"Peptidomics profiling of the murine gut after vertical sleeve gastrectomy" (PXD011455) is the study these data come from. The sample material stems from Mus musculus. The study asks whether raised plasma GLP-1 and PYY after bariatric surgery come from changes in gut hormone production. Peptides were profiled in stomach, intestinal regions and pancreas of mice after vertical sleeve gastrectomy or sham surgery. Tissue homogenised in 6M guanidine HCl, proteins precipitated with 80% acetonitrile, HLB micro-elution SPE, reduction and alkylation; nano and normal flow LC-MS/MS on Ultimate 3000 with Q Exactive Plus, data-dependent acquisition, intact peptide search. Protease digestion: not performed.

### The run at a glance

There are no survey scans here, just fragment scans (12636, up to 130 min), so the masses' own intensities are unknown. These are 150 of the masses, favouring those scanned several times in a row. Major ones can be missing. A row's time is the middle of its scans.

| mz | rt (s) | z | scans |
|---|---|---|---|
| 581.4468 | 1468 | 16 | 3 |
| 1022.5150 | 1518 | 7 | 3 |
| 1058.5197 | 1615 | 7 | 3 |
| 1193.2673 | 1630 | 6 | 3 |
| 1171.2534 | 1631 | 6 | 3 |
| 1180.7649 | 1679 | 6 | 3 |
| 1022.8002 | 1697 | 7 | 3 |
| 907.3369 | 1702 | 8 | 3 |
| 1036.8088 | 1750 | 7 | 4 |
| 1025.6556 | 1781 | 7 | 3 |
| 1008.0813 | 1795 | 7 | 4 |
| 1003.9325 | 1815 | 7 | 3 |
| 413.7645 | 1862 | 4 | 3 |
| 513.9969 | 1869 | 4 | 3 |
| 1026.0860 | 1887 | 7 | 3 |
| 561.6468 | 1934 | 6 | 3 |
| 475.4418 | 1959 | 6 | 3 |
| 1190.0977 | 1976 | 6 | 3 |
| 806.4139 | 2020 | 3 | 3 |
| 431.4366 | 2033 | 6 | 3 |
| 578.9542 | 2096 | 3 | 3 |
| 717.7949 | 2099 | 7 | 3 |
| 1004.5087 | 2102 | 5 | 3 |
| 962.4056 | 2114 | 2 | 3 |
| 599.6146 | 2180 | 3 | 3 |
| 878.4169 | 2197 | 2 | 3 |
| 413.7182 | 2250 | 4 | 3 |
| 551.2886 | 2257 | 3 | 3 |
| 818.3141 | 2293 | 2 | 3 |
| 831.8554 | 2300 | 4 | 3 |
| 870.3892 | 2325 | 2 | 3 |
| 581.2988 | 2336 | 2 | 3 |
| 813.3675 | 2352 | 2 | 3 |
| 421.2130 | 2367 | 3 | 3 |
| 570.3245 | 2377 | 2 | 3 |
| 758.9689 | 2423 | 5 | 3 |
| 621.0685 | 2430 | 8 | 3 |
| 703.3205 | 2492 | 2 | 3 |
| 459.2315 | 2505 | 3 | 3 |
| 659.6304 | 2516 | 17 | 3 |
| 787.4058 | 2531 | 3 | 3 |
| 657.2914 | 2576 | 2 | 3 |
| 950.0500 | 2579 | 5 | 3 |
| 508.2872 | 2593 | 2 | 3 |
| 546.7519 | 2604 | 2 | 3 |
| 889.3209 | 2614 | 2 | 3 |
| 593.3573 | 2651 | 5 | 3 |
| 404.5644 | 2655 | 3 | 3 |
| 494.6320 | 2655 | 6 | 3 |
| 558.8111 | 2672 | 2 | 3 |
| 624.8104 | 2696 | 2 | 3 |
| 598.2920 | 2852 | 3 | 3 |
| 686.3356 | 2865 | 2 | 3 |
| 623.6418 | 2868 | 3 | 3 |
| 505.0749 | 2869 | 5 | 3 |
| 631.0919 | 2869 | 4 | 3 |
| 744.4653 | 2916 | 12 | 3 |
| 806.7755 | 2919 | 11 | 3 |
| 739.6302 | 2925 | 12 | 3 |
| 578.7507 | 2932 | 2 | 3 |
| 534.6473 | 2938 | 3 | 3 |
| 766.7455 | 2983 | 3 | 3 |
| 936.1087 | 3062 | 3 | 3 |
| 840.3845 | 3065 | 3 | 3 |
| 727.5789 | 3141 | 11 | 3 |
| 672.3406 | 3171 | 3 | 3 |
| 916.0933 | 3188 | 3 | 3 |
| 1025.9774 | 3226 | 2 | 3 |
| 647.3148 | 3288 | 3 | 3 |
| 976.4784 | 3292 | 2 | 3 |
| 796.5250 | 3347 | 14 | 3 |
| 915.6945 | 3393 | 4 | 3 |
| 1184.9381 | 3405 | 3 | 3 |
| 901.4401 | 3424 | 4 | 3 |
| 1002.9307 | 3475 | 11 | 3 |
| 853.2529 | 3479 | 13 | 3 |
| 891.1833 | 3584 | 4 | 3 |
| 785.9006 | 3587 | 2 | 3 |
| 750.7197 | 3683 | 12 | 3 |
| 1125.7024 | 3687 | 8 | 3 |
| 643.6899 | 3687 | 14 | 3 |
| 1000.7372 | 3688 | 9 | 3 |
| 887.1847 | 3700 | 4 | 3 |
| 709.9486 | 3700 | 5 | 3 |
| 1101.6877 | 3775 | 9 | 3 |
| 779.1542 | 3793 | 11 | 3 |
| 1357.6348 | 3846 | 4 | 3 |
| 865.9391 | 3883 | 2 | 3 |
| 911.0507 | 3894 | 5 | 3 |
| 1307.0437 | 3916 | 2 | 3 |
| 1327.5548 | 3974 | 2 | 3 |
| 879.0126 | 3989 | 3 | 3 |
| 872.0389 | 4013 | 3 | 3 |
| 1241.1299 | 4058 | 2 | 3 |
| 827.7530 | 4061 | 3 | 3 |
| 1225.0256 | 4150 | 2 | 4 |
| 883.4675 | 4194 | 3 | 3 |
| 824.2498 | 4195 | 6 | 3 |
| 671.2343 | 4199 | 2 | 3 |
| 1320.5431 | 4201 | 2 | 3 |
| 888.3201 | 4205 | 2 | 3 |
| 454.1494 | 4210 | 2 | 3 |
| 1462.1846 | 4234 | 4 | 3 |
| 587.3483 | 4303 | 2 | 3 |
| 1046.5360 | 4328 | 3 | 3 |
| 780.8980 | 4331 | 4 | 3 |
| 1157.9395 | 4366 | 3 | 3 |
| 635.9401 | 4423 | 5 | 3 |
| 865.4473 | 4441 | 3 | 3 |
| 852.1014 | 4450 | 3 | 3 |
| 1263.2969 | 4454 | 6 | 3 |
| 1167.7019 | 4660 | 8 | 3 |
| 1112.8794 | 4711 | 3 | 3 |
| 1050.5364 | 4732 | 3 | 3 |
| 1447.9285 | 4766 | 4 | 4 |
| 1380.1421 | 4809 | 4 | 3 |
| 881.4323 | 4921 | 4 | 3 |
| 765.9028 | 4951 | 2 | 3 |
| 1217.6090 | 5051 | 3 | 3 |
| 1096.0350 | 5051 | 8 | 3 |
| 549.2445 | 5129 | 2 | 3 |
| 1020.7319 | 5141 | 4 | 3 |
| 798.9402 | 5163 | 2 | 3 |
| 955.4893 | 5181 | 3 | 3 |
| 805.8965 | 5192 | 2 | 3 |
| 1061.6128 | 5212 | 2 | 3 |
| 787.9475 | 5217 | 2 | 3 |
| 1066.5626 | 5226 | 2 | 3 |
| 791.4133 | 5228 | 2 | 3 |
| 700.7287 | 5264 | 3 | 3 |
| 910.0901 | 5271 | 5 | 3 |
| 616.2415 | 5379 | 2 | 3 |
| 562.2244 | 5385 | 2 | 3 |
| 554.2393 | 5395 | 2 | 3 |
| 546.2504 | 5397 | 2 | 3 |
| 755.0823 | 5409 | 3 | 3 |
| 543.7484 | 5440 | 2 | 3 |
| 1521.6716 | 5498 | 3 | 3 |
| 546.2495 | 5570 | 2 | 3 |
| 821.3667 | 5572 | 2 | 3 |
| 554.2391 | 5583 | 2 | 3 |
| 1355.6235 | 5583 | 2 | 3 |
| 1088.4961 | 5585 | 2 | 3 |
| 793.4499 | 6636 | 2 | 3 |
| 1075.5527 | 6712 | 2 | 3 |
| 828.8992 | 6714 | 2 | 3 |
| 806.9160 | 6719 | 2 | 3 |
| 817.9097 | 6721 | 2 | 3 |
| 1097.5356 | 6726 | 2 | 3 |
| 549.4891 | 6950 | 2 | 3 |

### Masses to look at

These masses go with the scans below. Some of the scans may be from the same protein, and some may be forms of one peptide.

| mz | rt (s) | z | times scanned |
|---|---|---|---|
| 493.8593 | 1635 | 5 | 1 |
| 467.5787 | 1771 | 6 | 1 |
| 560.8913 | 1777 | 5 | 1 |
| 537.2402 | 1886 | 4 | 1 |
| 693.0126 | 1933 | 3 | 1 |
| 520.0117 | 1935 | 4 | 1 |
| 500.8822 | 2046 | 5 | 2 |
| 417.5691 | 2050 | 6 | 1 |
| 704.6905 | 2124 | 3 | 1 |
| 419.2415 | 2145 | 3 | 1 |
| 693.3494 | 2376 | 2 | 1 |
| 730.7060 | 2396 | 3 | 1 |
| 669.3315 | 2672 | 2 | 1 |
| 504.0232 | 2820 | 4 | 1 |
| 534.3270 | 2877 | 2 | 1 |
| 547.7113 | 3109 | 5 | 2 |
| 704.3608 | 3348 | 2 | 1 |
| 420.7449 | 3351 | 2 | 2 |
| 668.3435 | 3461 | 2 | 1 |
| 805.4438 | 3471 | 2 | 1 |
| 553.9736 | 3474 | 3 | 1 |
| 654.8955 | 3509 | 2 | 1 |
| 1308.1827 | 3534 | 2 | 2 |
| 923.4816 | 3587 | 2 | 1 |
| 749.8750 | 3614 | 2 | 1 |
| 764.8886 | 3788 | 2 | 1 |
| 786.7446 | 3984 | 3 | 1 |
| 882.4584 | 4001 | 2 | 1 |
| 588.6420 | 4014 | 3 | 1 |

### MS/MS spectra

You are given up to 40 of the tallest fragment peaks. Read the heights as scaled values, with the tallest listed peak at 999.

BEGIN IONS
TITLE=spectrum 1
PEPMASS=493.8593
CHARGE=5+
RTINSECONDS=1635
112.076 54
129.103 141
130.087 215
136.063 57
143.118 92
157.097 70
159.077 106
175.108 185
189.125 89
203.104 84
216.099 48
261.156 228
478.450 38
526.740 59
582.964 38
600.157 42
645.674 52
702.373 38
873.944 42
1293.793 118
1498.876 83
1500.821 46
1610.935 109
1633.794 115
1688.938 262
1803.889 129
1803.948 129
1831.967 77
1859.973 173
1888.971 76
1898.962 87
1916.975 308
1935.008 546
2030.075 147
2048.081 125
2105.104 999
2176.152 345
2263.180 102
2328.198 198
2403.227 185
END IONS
Assignment: TTSAGIMDHEEARRKHTGGKILG (confidence 90%)
Explained peaks: 2105.104 y19 | 1935.008 y17 | 2176.152 y20 | 1688.938 y15 | 175.108 a2 | 2030.075 y18-18 | 2048.081 y18 | 1293.793 y12 | 159.077 SA internal | 2263.180 y21 | 189.125 y2 | 203.104 b2 | 645.674 y17^3+ | 216.099 SAG internal | 702.373 y19^3+

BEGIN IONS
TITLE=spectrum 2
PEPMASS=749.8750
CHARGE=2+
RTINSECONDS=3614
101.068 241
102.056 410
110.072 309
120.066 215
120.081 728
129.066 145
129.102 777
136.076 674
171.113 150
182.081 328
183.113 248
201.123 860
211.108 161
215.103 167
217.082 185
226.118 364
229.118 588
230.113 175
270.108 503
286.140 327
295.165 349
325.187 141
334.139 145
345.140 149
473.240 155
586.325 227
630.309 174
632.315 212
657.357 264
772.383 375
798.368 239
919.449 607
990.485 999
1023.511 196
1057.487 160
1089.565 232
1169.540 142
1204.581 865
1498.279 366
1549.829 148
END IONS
Assignment: TDQKIADFAVDLY (confidence 99%)
Explained peaks: 990.485 b9 | 1204.581 b11 | 201.123 DL-28 internal | 120.081 Imm-F | 136.076 Imm-Y | 919.449 b8 | 229.118 DL internal | 772.383 b7 | 295.165 y2 | 182.081 y1 | 286.140 AVD internal | 657.357 b6 | 1089.565 b10 | 586.325 b5 | 217.082 b2 | 215.103 VD internal | 473.240 b4 | 171.113 AV internal | 345.140 b3 | 334.139 ADF internal

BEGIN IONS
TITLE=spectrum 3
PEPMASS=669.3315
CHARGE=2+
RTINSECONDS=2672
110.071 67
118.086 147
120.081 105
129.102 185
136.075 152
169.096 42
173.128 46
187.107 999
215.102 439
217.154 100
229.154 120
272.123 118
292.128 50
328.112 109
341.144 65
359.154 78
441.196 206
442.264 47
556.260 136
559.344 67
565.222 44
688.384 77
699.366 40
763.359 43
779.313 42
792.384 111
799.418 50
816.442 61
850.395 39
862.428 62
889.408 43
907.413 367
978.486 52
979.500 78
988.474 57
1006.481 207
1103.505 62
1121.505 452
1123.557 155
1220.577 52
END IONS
Assignment: DVGSYQEKVDVV (confidence 99%)
Explained peaks: 187.107 a2 | 1121.505 b10 | 215.102 b2 | 907.413 b8 | 1006.481 b9 | 1123.557 y10 | 136.075 Imm-Y | 118.086 y1 | 272.123 b3 | 217.154 y2 | 979.500 y8 | 359.154 b4 | 688.384 y6 | 559.344 y5 | 341.144 b4-18 | 1103.505 b10-18 | 816.442 y7 | 988.474 b9-18 | 978.486 a9 | 1220.577 b11 | 799.418 y7-17 | 292.128 YQ internal | 442.264 KVDV internal | 889.408 b8-18 | 779.313 b7

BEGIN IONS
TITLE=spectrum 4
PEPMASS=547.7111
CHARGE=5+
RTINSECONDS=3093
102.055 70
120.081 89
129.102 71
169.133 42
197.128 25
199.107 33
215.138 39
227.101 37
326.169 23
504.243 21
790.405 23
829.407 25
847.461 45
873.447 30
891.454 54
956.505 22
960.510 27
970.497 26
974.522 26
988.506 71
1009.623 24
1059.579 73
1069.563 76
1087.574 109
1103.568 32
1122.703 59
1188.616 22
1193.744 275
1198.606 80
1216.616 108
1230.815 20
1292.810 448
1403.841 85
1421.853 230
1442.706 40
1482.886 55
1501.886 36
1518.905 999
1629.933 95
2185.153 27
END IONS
Assignment: (+42.01)-AFKDTGKTPVEPEVAIHRIRITLT (confidence 90%)
Explained peaks: 1518.905 y13 | 1292.810 y11 | 1193.744 y10 | 1421.853 y12 | 1087.574 b10 | 1216.616 b11 | 1629.933 y14-18 | 120.081 Imm-F | 1403.841 y12-18 | 1198.606 b11-18 | 1069.563 b10-18 | 1059.579 a10 | 988.506 b9 | 102.055 y1-18 | 1122.703 y9 | 891.454 b8 | 169.133 PV-28 internal | 1442.706 b13 | 215.138 y2-18 | 227.101 EP internal | 1501.886 y13-17 | 199.107 TP internal | 873.447 b8-18 | 960.510 a9 | 970.497 b9-18 | 197.128 PV internal | 1009.623 y8 | 790.405 b7 | 326.169 PVE internal | 1188.616 a11 | 504.243 b4

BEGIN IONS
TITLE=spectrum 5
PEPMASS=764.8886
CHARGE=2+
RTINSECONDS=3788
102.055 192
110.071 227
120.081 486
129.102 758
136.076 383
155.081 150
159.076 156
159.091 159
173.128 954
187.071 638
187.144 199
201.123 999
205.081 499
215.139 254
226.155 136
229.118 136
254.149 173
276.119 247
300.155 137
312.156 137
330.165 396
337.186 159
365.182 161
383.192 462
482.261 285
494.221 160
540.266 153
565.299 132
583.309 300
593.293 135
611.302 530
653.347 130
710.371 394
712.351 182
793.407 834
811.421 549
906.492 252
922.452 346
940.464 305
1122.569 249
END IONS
Assignment: SIEPGVEVEVTIADA (confidence 99%)
Explained peaks: 201.123 b2 | 173.128 a2 | 793.407 b8-18 | 187.071 y2-18 | 811.421 b8 | 611.302 PGVEVE internal | 205.081 y2 | 383.192 EPGV internal | 330.165 b3 | 922.452 b9-18 | 940.464 b9 | 583.309 b6 | 482.261 PGVEV internal | 215.139 TI internal | 1122.569 b11-18 | 276.119 y3 | 187.144 TI-28 internal | 102.055 Imm-E | 712.351 b7 | 254.149 PGV internal | 155.081 PG internal | 300.155 IAD internal | 312.156 b3-18 | 229.118 VE internal | 565.299 b6-18

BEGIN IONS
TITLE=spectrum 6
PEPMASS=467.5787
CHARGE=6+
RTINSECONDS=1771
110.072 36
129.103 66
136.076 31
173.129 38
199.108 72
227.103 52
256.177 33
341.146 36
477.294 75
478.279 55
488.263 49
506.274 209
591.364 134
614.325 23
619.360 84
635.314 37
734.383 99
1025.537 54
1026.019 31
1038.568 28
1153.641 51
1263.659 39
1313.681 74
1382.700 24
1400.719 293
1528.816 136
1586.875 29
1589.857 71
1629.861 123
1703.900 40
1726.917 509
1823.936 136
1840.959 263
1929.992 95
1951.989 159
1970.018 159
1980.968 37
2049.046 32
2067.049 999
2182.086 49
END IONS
Assignment: VRYSLDPENPTKSC(+57.02)KSRGSNLRVH (confidence 99%)
Explained peaks: 2067.049 y18 | 1726.917 y15 | 1400.719 b12 | 1840.959 y16 | 506.274 b4 | 1970.018 y17 | 1951.989 y17-18 | 1528.816 y13 | 1823.936 y16-17 | 591.364 a5 | 1629.861 y14 | 734.383 b6 | 619.360 b5 | 1313.681 y11 | 199.108 PT internal | 478.279 a4 | 227.103 PE internal | 488.263 b4-18 | 2182.086 y19 | 341.146 PEN internal | 110.072 Imm-H | 256.177 b2 | 2049.046 y18-18 | 136.076 Imm-Y | 1382.700 b12-18 | 614.325 y16^3+

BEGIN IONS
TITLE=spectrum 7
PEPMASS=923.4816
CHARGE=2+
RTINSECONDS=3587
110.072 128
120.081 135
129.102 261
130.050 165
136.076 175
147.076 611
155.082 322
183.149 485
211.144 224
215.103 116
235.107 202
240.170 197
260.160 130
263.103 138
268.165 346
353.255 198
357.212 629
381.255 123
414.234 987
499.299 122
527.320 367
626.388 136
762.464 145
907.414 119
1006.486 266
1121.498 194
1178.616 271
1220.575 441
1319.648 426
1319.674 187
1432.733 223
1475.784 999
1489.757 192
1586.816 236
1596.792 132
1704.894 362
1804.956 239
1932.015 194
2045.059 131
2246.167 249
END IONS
Relative to scan 3, this peptide measures about 508.30 Da heavier. The peaks in common include scan 3's b2, b8, b9 and b11. Shifted by that mass: that scan's y1 to 626.388 (y6 here).
Assignment: DVGSYQEKVDVVLGPIQ (confidence 99%)
Explained peaks: 414.234 y4 | 357.212 y3 | 147.076 y1 | 183.149 PI-28 internal | 1220.575 b11 | 1319.648 b12 | 527.320 y5 | 268.165 LGP internal | 155.082 GP internal | 1006.486 b9 | 1586.816 b15 | 211.144 PI internal | 1432.733 b13 | 1489.757 b14 | 136.076 Imm-Y | 130.050 y1-17 | 626.388 y6 | 260.160 y2 | 907.414 b8 | 215.103 b2

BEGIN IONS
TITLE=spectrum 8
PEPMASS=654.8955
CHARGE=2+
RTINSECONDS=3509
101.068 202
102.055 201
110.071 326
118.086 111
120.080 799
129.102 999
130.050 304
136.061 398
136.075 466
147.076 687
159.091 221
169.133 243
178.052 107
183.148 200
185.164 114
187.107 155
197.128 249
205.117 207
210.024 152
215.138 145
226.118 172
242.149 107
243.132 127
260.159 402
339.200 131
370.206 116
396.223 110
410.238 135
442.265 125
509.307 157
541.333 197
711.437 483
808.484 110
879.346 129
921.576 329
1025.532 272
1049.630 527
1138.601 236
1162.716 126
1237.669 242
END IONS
Assignment: KVDVVLGPIQLQ (confidence 99%)
Explained peaks: 147.076 y1 | 1049.630 b10 | 711.437 b7 | 260.159 y2 | 921.576 b9 | 130.050 y1-17 | 541.333 b5 | 339.200 PIQ internal | 243.132 y2-17 | 1162.716 b11 | 442.265 b4 | 370.206 y3-18 | 396.223 GPIQ internal | 808.484 b8 | 242.149 y2-18

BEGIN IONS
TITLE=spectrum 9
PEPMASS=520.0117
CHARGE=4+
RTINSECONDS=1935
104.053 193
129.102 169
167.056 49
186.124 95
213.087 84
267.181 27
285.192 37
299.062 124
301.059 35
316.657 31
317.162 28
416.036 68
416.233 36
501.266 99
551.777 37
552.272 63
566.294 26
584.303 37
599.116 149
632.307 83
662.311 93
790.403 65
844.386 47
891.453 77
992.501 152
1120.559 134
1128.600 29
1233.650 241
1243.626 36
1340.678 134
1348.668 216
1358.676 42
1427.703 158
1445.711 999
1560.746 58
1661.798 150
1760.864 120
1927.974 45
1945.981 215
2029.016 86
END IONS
Assignment: MGKVTDPDIQTTKGRDLDS (confidence 99%)
Explained peaks: 1445.711 y13 | 1233.650 y11 | 1348.668 y12 | 1945.981 y18 | 104.053 Imm-M | 1427.703 y13-18 | 992.501 y9 | 1661.798 y15 | 1120.559 y10 | 1760.864 y16 | 186.124 GK internal | 662.311 y6 | 213.087 DP internal | 632.307 b6 | 891.453 y8 | 790.403 y7 | 552.272 y10-17^2+ | 1560.746 y14 | 844.386 b8 | 1927.974 y18-18 | 551.777 y10-18^2+ | 285.192 GKV internal | 416.233 b4 | 316.657 b6^2+ | 317.162 b3

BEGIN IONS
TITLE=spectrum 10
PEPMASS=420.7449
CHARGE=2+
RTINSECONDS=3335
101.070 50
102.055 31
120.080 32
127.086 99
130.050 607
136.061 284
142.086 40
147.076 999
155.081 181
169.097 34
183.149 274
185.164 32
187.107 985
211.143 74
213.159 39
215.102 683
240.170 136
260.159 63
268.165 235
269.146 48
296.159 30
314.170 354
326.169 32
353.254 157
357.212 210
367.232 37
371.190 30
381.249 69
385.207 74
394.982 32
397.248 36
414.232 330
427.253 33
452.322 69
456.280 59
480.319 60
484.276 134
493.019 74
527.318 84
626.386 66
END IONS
Compared with scan 7, the neutral mass is about 1005.47 Da lighter. Shared peaks include that scan's b2, y1, y2, y3, y4, y5 and y6. Moved by the same mass: scan 7's b12 to 314.170 (b3 here), b13 to 427.253 (b4 here), b14 to 484.276 (b5 here).
Assignment: DVVLGPIQ (confidence 98%)
Explained peaks: 147.076 y1 | 187.107 a2 | 215.102 b2 | 130.050 y1-17 | 314.170 b3 | 414.232 y4 | 183.149 PI-28 internal | 268.165 LGP internal | 357.212 y3 | 155.081 GP internal | 484.276 b5 | 127.086 GP-28 internal | 527.318 y5 | 211.143 PI internal | 381.249 LGPI internal | 626.386 y6 | 260.159 y2 | 456.280 a5 | 101.070 Imm-Q | 213.159 VL internal | 367.232 VLGP internal | 427.253 b4 | 185.164 VL-28 internal | 296.159 b3-18

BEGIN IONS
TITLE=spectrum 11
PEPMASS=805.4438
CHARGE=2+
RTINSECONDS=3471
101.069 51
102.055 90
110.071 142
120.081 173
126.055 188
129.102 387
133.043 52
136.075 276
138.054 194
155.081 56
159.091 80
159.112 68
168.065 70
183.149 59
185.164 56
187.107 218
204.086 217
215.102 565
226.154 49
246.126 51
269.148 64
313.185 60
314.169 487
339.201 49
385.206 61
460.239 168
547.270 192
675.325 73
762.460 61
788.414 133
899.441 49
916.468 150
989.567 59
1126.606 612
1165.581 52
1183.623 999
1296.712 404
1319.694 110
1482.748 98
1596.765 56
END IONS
Compared with scan 10, the neutral mass is about 769.40 Da heavier. Recurring here: that scan's b2 and b3. Moved by the same mass: scan 10's y1 to 916.468 (y8 here), y3 to 1126.606 (y10 here), y4 to 1183.623 (y11 here), y5 to 1296.712 (y12 here).
Assignment: DVVLGPIQLQSPSKE (confidence 99%)
Explained peaks: 1183.623 y11 | 1126.606 y10 | 215.102 b2 | 314.169 b3 | 1296.712 y12 | 187.107 a2 | 547.270 y5 | 460.239 y4 | 916.468 y8 | 788.414 y7 | 102.055 Imm-E | 675.325 y6 | 313.185 PSK internal | 155.081 GP internal | 339.201 PIQ internal | 899.441 y8-17

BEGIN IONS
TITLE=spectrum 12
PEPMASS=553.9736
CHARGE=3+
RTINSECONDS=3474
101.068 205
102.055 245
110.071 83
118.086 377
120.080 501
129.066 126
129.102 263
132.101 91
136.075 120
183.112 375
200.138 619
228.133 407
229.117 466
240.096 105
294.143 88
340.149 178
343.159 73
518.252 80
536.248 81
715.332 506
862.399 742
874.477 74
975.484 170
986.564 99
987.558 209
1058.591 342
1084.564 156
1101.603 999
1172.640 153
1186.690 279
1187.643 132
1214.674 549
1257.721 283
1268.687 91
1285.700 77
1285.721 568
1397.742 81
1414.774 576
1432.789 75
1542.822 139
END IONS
Assignment: NLDKFRVLDLAEQV (confidence 99%)
Explained peaks: 1101.603 b9 | 200.138 a2 | 1414.774 b12 | 1285.721 b11 | 1214.674 b10 | 120.080 Imm-F | 229.117 y2-17 | 228.133 b2 | 118.086 y1 | 1257.721 a11 | 1186.690 a10 | 102.055 Imm-E | 1084.564 b9-17 | 1172.640 y10-17 | 1542.822 b13 | 986.564 b8 | 1268.687 b11-17 | 1397.742 b12-17 | 1432.789 y12 | 343.159 b3

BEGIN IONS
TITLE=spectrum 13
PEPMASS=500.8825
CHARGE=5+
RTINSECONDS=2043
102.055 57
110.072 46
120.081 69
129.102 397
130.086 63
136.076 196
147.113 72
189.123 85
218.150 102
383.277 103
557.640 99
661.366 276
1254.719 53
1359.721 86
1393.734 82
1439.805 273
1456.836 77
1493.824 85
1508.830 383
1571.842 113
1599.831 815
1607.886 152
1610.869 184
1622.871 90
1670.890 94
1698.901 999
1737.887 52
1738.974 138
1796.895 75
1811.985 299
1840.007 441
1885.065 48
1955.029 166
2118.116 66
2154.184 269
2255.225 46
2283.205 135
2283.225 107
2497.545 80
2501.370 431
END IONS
Assignment: RLIYDTKGRFAVHRITPEEAK (confidence 90%)
Explained peaks: 1840.007 y16 | 129.102 y1-18 | 661.366 b5 | 2154.184 b18 | 136.076 Imm-Y | 1610.869 y14 | 1955.029 y17 | 1738.974 y15 | 2283.225 b19 | 383.277 b3 | 218.150 y2 | 147.113 y1 | 120.081 Imm-F | 2118.116 y18 | 130.086 y1-17 | 102.055 Imm-E | 110.072 Imm-H | 2255.225 a19
Looks chimeric with: SRRAEEKIKGVGGAC(+57.02)VLVA (4+, m/z 500.78): 189.123 y2 | 1254.719 b11 | 1439.805 b14 | 1599.831 b15 | 1698.901 b16 | 1811.985 b17

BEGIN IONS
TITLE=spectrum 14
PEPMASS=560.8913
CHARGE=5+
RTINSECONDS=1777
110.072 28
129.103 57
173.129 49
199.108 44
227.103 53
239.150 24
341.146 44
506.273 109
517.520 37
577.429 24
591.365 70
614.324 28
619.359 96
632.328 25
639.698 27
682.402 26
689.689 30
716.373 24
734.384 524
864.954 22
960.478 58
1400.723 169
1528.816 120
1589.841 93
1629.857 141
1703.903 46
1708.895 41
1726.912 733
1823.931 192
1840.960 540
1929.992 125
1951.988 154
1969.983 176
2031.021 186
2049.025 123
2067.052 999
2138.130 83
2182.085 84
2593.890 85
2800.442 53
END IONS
The same neutral mass as scan 6, at another charge and at about the same time. Recurring here: scan 6's y13, y14, y15, y16, y16^3+, y17, y18 and y19.
Assignment: VRYSLDPENPTKSC(+57.02)KSRGSNLRVH (confidence 90%)
Explained peaks: 2067.052 y18 | 1726.912 y15 | 1840.960 y16 | 734.384 b6 | 1823.931 y16-17 | 1969.983 y17 | 1400.723 b12 | 1951.988 y17-18 | 1629.857 y14 | 2049.025 y18-18 | 1528.816 y13 | 506.273 b4 | 619.359 b5 | 2182.085 y19 | 591.365 a5 | 960.478 b8 | 227.103 PE internal | 2800.442 precursor | 341.146 PEN internal | 199.108 PT internal | 1708.895 y15-18 | 689.689 y18^3+ | 614.324 y16^3+ | 110.072 Imm-H | 239.150 b2-17 | 716.373 b6-18

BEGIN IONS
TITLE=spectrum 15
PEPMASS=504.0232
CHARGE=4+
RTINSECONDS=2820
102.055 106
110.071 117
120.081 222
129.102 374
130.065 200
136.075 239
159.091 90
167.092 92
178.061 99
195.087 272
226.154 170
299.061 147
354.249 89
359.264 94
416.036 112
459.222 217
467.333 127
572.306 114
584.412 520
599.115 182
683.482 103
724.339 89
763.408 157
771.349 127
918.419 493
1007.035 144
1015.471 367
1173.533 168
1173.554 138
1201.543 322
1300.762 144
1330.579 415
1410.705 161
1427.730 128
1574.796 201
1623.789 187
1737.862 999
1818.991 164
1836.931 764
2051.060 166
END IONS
Assignment: GHFGRSEFPWEVPKKLV (confidence 99%)
Explained peaks: 584.412 y5 | 918.419 b8 | 1330.579 b11 | 1015.471 b9 | 1201.543 b10 | 195.087 b2 | 120.081 Imm-F | 1818.991 y15 | 1007.035 precursor^2+ | 1173.554 a10 | 467.333 PKKL internal | 771.349 b7 | 110.071 Imm-H | 102.055 Imm-E | 683.482 y6 | 359.264 y3 | 167.092 a2 | 159.091 Imm-W | 354.249 PKK internal

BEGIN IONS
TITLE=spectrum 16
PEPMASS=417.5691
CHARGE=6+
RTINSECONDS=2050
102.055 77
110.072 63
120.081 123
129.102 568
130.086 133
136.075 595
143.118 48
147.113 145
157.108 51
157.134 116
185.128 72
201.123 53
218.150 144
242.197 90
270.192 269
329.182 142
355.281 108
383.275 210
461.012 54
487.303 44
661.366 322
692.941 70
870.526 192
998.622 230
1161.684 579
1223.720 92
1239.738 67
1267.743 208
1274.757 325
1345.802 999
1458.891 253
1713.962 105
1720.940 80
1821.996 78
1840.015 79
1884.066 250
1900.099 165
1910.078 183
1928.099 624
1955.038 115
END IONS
The same neutral mass as scan 13, in a different charge state and at about the same time. The peaks in common include scan 13's b3, b5, y1, y2, y16 and y17.
Assignment: RLIYDTKGRFAVHRITPEEAK (confidence 90%)
Explained peaks: 1928.099 b16 | 136.075 Imm-Y | 129.102 y1-18 | 661.366 b5 | 270.192 b2 | 383.275 b3 | 1910.078 b16-18 | 1900.099 a16 | 147.113 y1 | 218.150 y2 | 329.182 y3-18 | 130.086 y1-17 | 120.081 Imm-F | 1955.038 y17 | 355.281 a3 | 1713.962 b14 | 242.197 a2 | 1840.015 y16 | 1821.996 y16-18 | 102.055 Imm-E | 110.072 Imm-H | 201.123 y2-17

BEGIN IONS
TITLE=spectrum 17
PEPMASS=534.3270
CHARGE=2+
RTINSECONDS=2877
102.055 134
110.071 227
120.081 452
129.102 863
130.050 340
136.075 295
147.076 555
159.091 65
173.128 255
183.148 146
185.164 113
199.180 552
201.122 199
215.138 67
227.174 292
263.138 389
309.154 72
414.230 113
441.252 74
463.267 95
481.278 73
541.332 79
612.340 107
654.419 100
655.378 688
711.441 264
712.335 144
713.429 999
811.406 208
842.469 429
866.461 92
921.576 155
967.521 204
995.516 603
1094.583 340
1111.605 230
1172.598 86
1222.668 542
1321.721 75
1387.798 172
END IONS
Against scan 10, the neutral mass is about 227.16 Da heavier. The peaks in common include that scan's y1 and y4. Moved by the same mass: that scan's b3 to 541.332 (b5 here), b4 to 654.419 (b6 here), b5 to 711.441 (b7 here).
Assignment: KVDVVLGPIQ (confidence 90%)
Explained peaks: 147.076 y1 | 130.050 y1-17 | 711.441 b7 | 921.576 b9 | 414.230 y4 | 654.419 b6 | 541.332 b5

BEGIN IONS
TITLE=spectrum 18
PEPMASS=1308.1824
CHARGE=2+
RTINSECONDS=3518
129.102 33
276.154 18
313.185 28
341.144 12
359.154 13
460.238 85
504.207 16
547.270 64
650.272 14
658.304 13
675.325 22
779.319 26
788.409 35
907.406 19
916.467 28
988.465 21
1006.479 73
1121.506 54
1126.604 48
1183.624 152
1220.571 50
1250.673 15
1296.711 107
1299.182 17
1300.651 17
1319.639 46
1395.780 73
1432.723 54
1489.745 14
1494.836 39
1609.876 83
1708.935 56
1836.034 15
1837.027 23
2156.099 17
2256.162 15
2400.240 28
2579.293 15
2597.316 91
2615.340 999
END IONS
Relative to scan 7, this peptide measures about 769.40 Da heavier. Shared peaks include that scan's b8, b9, b11, b12, b13 and b14. Moved by the same mass: that scan's y1 to 916.467 (y8 here), y3 to 1126.604 (y10 here), y4 to 1183.624 (y11 here), y5 to 1296.711 (y12 here), y6 to 1395.780 (y13 here).
Assignment: DVGSYQEKVDVVLGPIQLQSPSKE (confidence 99%)
Explained peaks: 2615.340 precursor | 1183.624 y11 | 1296.711 y12 | 460.238 y4 | 1609.876 y15 | 1006.479 b9 | 1395.780 y13 | 547.270 y5 | 1708.935 y16 | 1121.506 b10 | 1432.723 b13 | 1220.571 b11 | 1126.604 y10 | 1319.639 b12 | 1494.836 y14 | 788.409 y7 | 916.467 y8 | 313.185 PSK internal | 779.319 b7 | 1837.027 y17 | 675.325 y6 | 988.465 b9-18 | 907.406 b8 | 276.154 y2 | 2156.099 b20 | 1299.182 precursor-18^2+ | 504.207 b5-18 | 1250.673 y23^2+ | 650.272 b6 | 1489.745 b14 | 359.154 b4 | 658.304 y6-17 | 341.144 b4-18

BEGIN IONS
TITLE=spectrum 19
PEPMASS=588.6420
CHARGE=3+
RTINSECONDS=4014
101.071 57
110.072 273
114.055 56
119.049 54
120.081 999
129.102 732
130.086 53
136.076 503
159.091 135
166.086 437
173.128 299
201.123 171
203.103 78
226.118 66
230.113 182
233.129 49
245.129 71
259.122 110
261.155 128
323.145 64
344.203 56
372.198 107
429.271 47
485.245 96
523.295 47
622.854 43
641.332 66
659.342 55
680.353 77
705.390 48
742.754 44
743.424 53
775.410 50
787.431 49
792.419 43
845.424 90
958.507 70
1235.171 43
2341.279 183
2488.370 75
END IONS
Assignment: SLTQTQFLANHPFLF (confidence 90%)
Explained peaks: 120.081 Imm-F | 166.086 y1 | 173.128 a2 | 110.072 Imm-H | 230.113 TQ internal | 201.123 b2 | 845.424 y7 | 245.129 PF internal | 958.507 y8 | 641.332 b6-18 | 323.145 ANH internal | 101.071 Imm-Q | 659.342 b6 | 523.295 y4

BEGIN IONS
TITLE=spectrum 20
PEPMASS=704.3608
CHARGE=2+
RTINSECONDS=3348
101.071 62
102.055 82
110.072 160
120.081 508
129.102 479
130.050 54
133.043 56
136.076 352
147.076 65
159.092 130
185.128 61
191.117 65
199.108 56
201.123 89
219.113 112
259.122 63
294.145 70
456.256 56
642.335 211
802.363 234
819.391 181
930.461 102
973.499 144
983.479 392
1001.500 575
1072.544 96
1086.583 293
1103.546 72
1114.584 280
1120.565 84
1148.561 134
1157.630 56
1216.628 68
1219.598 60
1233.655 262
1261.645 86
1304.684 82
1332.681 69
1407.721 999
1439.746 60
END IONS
Assignment: (+42.01)-SGRLWC(+57.02)KAIFAG (confidence 99%)
Explained peaks: 1407.721 precursor | 1001.500 b8 | 120.081 Imm-F | 983.479 b8-18 | 1086.583 a9 | 1114.584 b9 | 1233.655 a10 | 802.363 b6 | 642.335 b5 | 973.499 a8 | 159.092 Imm-W | 219.113 FA internal | 930.461 b7 | 1261.645 b10 | 102.055 a1 | 1304.684 a11 | 294.145 y3 | 1332.681 b11 | 147.076 y2 | 191.117 FA-28 internal | 185.128 AI internal | 456.256 b4 | 133.043 Imm-C(cam) | 130.050 b1

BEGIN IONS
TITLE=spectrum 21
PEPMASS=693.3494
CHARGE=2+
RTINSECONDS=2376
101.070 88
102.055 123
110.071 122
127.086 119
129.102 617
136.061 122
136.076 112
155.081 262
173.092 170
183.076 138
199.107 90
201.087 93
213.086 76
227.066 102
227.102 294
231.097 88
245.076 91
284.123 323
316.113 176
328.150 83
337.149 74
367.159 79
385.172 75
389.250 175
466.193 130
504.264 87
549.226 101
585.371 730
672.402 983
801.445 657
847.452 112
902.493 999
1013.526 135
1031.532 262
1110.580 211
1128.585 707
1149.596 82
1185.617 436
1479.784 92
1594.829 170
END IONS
Assignment: EAGPETESPVRTL (confidence 99%)
Explained peaks: 902.493 y8 | 672.402 y6 | 585.371 y5 | 1128.585 y10 | 801.445 y7 | 1185.617 y11 | 284.123 GPE internal | 227.102 PE internal | 155.081 GP internal | 1031.532 y9 | 1110.580 y10-18 | 389.250 y3 | 173.092 a2 | 183.076 b2-18 | 1013.526 y9-18 | 466.193 b5-18 | 102.055 a1 | 127.086 GP-28 internal | 201.087 b2 | 199.107 PE-28 internal | 231.097 ET internal | 328.150 PET internal | 213.086 ET-18 internal | 385.172 GPET internal | 337.149 b4-18

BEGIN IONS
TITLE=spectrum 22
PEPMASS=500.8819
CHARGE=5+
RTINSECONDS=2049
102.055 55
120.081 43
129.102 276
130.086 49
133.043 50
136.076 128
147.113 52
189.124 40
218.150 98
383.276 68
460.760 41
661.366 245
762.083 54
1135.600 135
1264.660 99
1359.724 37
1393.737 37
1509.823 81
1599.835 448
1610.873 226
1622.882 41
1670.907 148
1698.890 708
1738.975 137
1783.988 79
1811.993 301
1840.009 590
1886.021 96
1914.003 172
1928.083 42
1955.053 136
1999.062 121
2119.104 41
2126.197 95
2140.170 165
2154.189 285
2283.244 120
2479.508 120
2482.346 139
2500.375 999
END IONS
Same neutral mass as scan 16, at another charge and at about the same time. The peaks in common include scan 16's b3, b5, b16, y1, y2, y16 and y17.
Assignment: RLIYDTKGRFAVHRITPEEAK (confidence 90%)
Explained peaks: 2500.375 precursor | 1840.009 y16 | 2154.189 b18 | 129.102 y1-18 | 661.366 b5 | 1610.873 y14 | 1738.975 y15 | 1955.053 y17 | 136.076 Imm-Y | 2283.244 b19 | 218.150 y2 | 2126.197 a18 | 383.276 b3 | 102.055 Imm-E | 147.113 y1 | 130.086 y1-17 | 120.081 Imm-F | 1928.083 b16

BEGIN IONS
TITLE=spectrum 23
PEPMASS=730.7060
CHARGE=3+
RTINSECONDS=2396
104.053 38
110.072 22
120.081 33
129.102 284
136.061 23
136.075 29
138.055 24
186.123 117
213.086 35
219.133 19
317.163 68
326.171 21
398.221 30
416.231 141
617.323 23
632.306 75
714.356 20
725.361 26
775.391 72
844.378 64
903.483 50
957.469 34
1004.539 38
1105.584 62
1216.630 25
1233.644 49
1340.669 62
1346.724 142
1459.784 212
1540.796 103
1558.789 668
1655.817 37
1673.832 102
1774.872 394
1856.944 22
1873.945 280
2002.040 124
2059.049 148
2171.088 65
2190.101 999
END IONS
Compared with scan 9, the neutral mass is about 113.08 Da heavier. The peaks in common include scan 9's b3, b4, b6 and b8. Moved by the same mass: scan 9's y6 to 775.391 (y7 here), y7 to 903.483 (y8 here), y8 to 1004.539 (y9 here), y9 to 1105.584 (y10 here), y10 to 1233.644 (y11 here).
Assignment: MGKVTDPDIQTTKGRDLDSL (confidence 99%)
Explained peaks: 2190.101 precursor | 1558.789 y14 | 1774.872 y16 | 1873.945 y17 | 1346.724 y12 | 416.231 b4 | 2002.040 y18 | 186.123 GK internal | 1540.796 y14-18 | 1673.832 y15 | 632.306 b6 | 775.391 y7 | 317.163 b3 | 844.378 b8 | 1105.584 y10 | 903.483 y8 | 1233.644 y11 | 104.053 Imm-M | 1004.539 y9 | 1655.817 y15-18 | 213.086 DP internal | 957.469 b9 | 398.221 b4-18 | 617.323 y11^2+ | 1856.944 b17 | 326.171 PDI internal | 219.133 y2

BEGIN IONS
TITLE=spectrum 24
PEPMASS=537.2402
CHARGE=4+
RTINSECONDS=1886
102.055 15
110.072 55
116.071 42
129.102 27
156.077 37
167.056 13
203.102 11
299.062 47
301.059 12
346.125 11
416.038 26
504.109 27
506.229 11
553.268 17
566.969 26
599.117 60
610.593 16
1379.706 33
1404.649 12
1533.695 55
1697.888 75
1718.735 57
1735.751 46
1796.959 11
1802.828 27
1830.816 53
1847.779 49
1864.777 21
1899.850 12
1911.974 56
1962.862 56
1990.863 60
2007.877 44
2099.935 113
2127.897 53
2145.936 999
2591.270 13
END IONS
Assignment: (-17.03)-QGLESDERFRTRENEC(+57.02)H (confidence 90%)
Explained peaks: 2145.936 precursor | 1990.863 b16 | 1718.735 y13-17 | 1962.862 a16 | 110.072 Imm-H | 1533.695 y11 | 1830.816 b15 | 1847.779 y14-17 | 1735.751 y13 | 156.077 y1 | 1802.828 a15 | 1864.777 y14 | 102.055 Imm-E | 1404.649 y10

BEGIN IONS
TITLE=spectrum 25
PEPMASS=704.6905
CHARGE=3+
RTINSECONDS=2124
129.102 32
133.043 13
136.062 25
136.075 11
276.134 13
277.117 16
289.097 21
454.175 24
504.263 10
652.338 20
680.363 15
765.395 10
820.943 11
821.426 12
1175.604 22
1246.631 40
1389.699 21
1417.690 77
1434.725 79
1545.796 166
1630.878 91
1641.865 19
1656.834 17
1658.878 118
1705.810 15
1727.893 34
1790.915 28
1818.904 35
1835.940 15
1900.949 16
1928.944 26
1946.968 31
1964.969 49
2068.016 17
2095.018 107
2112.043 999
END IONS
Assignment: (+42.01)-AGRGGAARPNGPAAGNKIC(+57.02)QF (confidence 99%)
Explained peaks: 2112.043 precursor | 1545.796 b17 | 1658.878 b18 | 1630.878 a18 | 1417.690 b16 | 1246.631 b14 | 1818.904 b19 | 1946.968 b20 | 1790.915 a19 | 1928.944 b20-18 | 454.175 y3 | 1175.604 b13 | 1389.699 a16 | 652.338 b15^2+ | 1641.865 b18-17 | 277.117 y2-17 | 133.043 Imm-C(cam) | 276.134 y2-18 | 821.426 b18-17^2+ | 820.943 b18-18^2+ | 765.395 y14^2+ | 504.263 b11^2+

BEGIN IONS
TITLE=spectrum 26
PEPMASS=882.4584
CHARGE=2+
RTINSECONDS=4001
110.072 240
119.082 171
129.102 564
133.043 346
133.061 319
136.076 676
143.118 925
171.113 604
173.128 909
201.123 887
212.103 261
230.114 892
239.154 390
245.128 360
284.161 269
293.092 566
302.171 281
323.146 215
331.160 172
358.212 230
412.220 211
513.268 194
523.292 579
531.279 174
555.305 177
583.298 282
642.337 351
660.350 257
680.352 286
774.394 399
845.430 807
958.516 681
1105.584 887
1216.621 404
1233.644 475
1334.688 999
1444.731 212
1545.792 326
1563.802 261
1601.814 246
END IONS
Same neutral mass as scan 19, at another charge and at about the same time. The peaks in common include scan 19's b2, y4, y7 and y8.
Assignment: SLTQTQFLANHPFLF (confidence 99%)
Explained peaks: 1334.688 y11 | 173.128 a2 | 230.114 TQ internal | 1105.584 y9 | 201.123 b2 | 845.430 y7 | 958.516 y8 | 523.292 y4 | 1233.644 y10 | 1216.621 y10-17 | 774.394 y6 | 245.128 PF internal | 1545.792 y13-18 | 302.171 b3 | 284.161 b3-18 | 212.103 TQ-18 internal | 1563.802 y13 | 660.350 y5 | 110.072 Imm-H | 358.212 PFL internal | 323.146 ANH internal | 1444.731 y12-18 | 412.220 b4-18 | 513.268 b5-18 | 531.279 b5 | 331.160 TQT internal

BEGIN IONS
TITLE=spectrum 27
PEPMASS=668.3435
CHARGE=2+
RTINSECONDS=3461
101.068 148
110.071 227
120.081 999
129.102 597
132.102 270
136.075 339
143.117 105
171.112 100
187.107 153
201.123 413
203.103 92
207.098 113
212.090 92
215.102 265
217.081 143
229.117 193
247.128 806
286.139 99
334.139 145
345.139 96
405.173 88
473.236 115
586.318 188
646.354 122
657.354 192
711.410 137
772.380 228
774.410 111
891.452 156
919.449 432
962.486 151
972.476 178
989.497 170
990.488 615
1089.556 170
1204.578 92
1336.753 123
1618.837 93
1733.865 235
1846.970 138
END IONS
Against scan 2, the neutral mass is about 163.06 Da lighter. Recurring here: scan 2's b4, b5, b6, b7, b8, b9, b10 and b11. Shifted by that mass: scan 2's y2 to 132.102 (y1 here).
Assignment: TDQKIADFAVDL (confidence 99%)
Explained peaks: 120.081 Imm-F | 247.128 y2 | 990.488 b9 | 919.449 b8 | 132.102 y1 | 215.102 VD internal | 772.380 b7 | 229.117 y2-18 | 657.354 b6 | 586.318 b5 | 972.476 b9-18 | 1089.556 b10 | 891.452 a8 | 187.107 VD-28 internal | 962.486 a9 | 334.139 ADF internal | 217.081 b2 | 473.236 b4 | 143.117 AV-28 internal | 171.112 AV internal | 286.139 AVD internal | 345.139 b3 | 1204.578 b11 | 405.173 ADFA internal

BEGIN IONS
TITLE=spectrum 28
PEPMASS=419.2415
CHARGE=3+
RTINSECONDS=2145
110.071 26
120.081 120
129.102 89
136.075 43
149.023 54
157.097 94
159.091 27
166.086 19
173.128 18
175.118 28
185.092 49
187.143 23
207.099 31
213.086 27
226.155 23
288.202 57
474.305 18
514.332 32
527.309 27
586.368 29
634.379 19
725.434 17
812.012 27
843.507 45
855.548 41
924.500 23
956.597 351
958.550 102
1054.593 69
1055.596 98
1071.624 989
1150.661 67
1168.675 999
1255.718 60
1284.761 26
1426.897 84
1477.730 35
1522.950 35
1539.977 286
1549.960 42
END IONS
Assignment: SPKLKNGLSQPS (confidence 45%)
Explained peaks: 1168.675 y11 | 1071.624 y10 | 157.097 b3^2+ | 1054.593 y10-17 | 1150.661 b11 | 185.092 b2 | 527.309 b10^2+ | 226.155 PK internal | 725.434 b7

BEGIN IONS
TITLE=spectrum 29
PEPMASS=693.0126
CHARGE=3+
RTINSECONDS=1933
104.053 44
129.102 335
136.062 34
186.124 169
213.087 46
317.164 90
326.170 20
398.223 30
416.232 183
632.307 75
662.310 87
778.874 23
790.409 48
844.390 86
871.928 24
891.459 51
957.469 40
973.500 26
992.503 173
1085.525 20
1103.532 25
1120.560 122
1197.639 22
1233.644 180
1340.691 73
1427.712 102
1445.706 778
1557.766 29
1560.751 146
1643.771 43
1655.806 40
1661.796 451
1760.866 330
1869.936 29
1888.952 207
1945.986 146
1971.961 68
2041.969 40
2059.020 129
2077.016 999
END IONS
Same neutral mass as scan 9, in a different charge state and at about the same time. Shared peaks include that scan's y8, y9, y10, y11, y14, y15, y16 and y18.
Assignment: MGKVTDPDIQTTKGRDLDS (confidence 99%)
Explained peaks: 2077.016 precursor | 1661.796 y15 | 1760.866 y16 | 1888.952 y17 | 416.232 b4 | 1233.644 y11 | 992.503 y9 | 186.124 GK internal | 1945.986 y18 | 1560.751 y14 | 1120.560 y10 | 1427.712 y13-18 | 317.164 b3 | 662.310 y6 | 844.390 b8 | 632.307 b6 | 1971.961 b18 | 891.459 y8 | 790.409 y7 | 213.087 DP internal | 104.053 Imm-M | 1643.771 y15-18 | 957.469 b9 | 398.223 b4-18 | 973.500 y18^2+ | 1103.532 y10-17 | 871.928 y16-18^2+ | 326.170 PDI internal | 1085.525 b10

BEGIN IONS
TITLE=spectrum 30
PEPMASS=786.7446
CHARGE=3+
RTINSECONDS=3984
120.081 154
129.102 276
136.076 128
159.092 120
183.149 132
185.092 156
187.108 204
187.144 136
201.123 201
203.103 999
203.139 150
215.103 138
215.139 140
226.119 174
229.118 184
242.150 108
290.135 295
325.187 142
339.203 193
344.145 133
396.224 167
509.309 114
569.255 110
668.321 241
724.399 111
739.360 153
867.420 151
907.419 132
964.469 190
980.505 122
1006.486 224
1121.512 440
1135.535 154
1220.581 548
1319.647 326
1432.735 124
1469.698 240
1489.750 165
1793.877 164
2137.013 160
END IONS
Against scan 18, the neutral mass is about 257.14 Da lighter. The peaks in common include that scan's b8, b9, b10, b11, b12, b13 and b14. Shifted by that mass: scan 18's y4 to 203.103 (y2 here), y5 to 290.135 (y3 here).
Assignment: DVGSYQEKVDVVLGPIQLQSPS (confidence 90%)
Explained peaks: 203.103 y2 | 1220.581 b11 | 1121.512 b10 | 1319.647 b12 | 290.135 y3 | 1006.486 b9 | 187.108 a2 | 339.203 PIQ internal | 396.224 GPIQ internal | 1489.750 b14 | 185.092 y2-18 | 215.103 b2 | 907.419 b8 | 136.076 Imm-Y | 1432.735 b13 | 242.150 IQ internal

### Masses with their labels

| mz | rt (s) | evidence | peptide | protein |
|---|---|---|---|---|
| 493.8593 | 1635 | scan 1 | TTSAGIMDHEEARRKHTGGKILG | Rps15a |
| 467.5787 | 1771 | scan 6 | VRYSLDPENPTKSC(+57.02)KSRGSNLRVH | Rpl17 |
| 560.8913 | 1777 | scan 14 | VRYSLDPENPTKSC(+57.02)KSRGSNLRVH | Rpl17 |
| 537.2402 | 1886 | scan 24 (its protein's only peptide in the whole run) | (-17.03)-QGLESDERFRTRENEC(+57.02)H | Prdx4 (rests on one peptide) |
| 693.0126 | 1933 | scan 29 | MGKVTDPDIQTTKGRDLDS | Serpini2 |
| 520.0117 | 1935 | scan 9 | MGKVTDPDIQTTKGRDLDS | Serpini2 |
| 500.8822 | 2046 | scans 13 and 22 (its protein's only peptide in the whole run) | RLIYDTKGRFAVHRITPEEAK | Rps4x (rests on one peptide) |
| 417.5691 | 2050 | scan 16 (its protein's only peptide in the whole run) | RLIYDTKGRFAVHRITPEEAK | Rps4x (rests on one peptide) |
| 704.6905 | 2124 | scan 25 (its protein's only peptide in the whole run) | (+42.01)-AGRGGAARPNGPAAGNKIC(+57.02)QF | Rab5c (rests on one peptide) |
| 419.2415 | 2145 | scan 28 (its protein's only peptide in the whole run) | SPKLKNGLSQPS (only a guess) | Ddx21, if the peptide is right (rests on one peptide) |
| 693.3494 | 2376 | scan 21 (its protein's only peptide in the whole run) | EAGPETESPVRTL | Fkbp11 (rests on one peptide) |
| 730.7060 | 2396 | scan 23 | MGKVTDPDIQTTKGRDLDSL | Serpini2 |
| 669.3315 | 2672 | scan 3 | DVGSYQEKVDVV | Dmbt1 |
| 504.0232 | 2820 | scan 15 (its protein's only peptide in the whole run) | GHFGRSEFPWEVPKKLV | Mat1a (rests on one peptide) |
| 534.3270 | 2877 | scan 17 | KVDVVLGPIQ | Dmbt1 |
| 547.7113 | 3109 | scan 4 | (+42.01)-AFKDTGKTPVEPEVAIHRIRITLT | Rps20 |
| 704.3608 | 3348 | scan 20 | (+42.01)-SGRLWC(+57.02)KAIFAG | Rpl35a |
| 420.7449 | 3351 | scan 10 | DVVLGPIQ | Dmbt1 |
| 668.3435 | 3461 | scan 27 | TDQKIADFAVDL | Serpini2 |
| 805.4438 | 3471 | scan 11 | DVVLGPIQLQSPSKE | Dmbt1 |
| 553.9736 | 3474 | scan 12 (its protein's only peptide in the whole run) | NLDKFRVLDLAEQV | Rbm17 (rests on one peptide) |
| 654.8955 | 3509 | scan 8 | KVDVVLGPIQLQ | Dmbt1 |
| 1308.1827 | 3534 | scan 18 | DVGSYQEKVDVVLGPIQLQSPSKE | Dmbt1 |
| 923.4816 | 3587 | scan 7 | DVGSYQEKVDVVLGPIQ | Dmbt1 |
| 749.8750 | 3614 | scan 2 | TDQKIADFAVDLY | Serpini2 |
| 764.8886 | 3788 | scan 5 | SIEPGVEVEVTIADA | Rps20 |
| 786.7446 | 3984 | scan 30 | DVGSYQEKVDVVLGPIQLQSPS | Dmbt1 |
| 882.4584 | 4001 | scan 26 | SLTQTQFLANHPFLF | Serpini2 |
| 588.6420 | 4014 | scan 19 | SLTQTQFLANHPFLF | Serpini2 |

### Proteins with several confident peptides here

- Scans 2, 9, 19, 23, 26, 27 and 29: 5 peptides of Serpin I2 (Serpini2, Q9JK88). These scans cover residues 22-34, 359-373 and 386-405 of its 405 residues.
- Scans 3, 7, 8, 10, 11, 17, 18 and 30: 8 peptides of Scavenger receptor cysteine-rich domain-containing protein DMBT1 (Dmbt1, Q60997). These scans cover residues 2003-2026 of its 2085 residues.
- Scans 4 and 5: 2 peptides of Small ribosomal subunit protein uS10 (Rps20, P60867). These scans cover residues 2-25 and 105-119 of its 119 residues.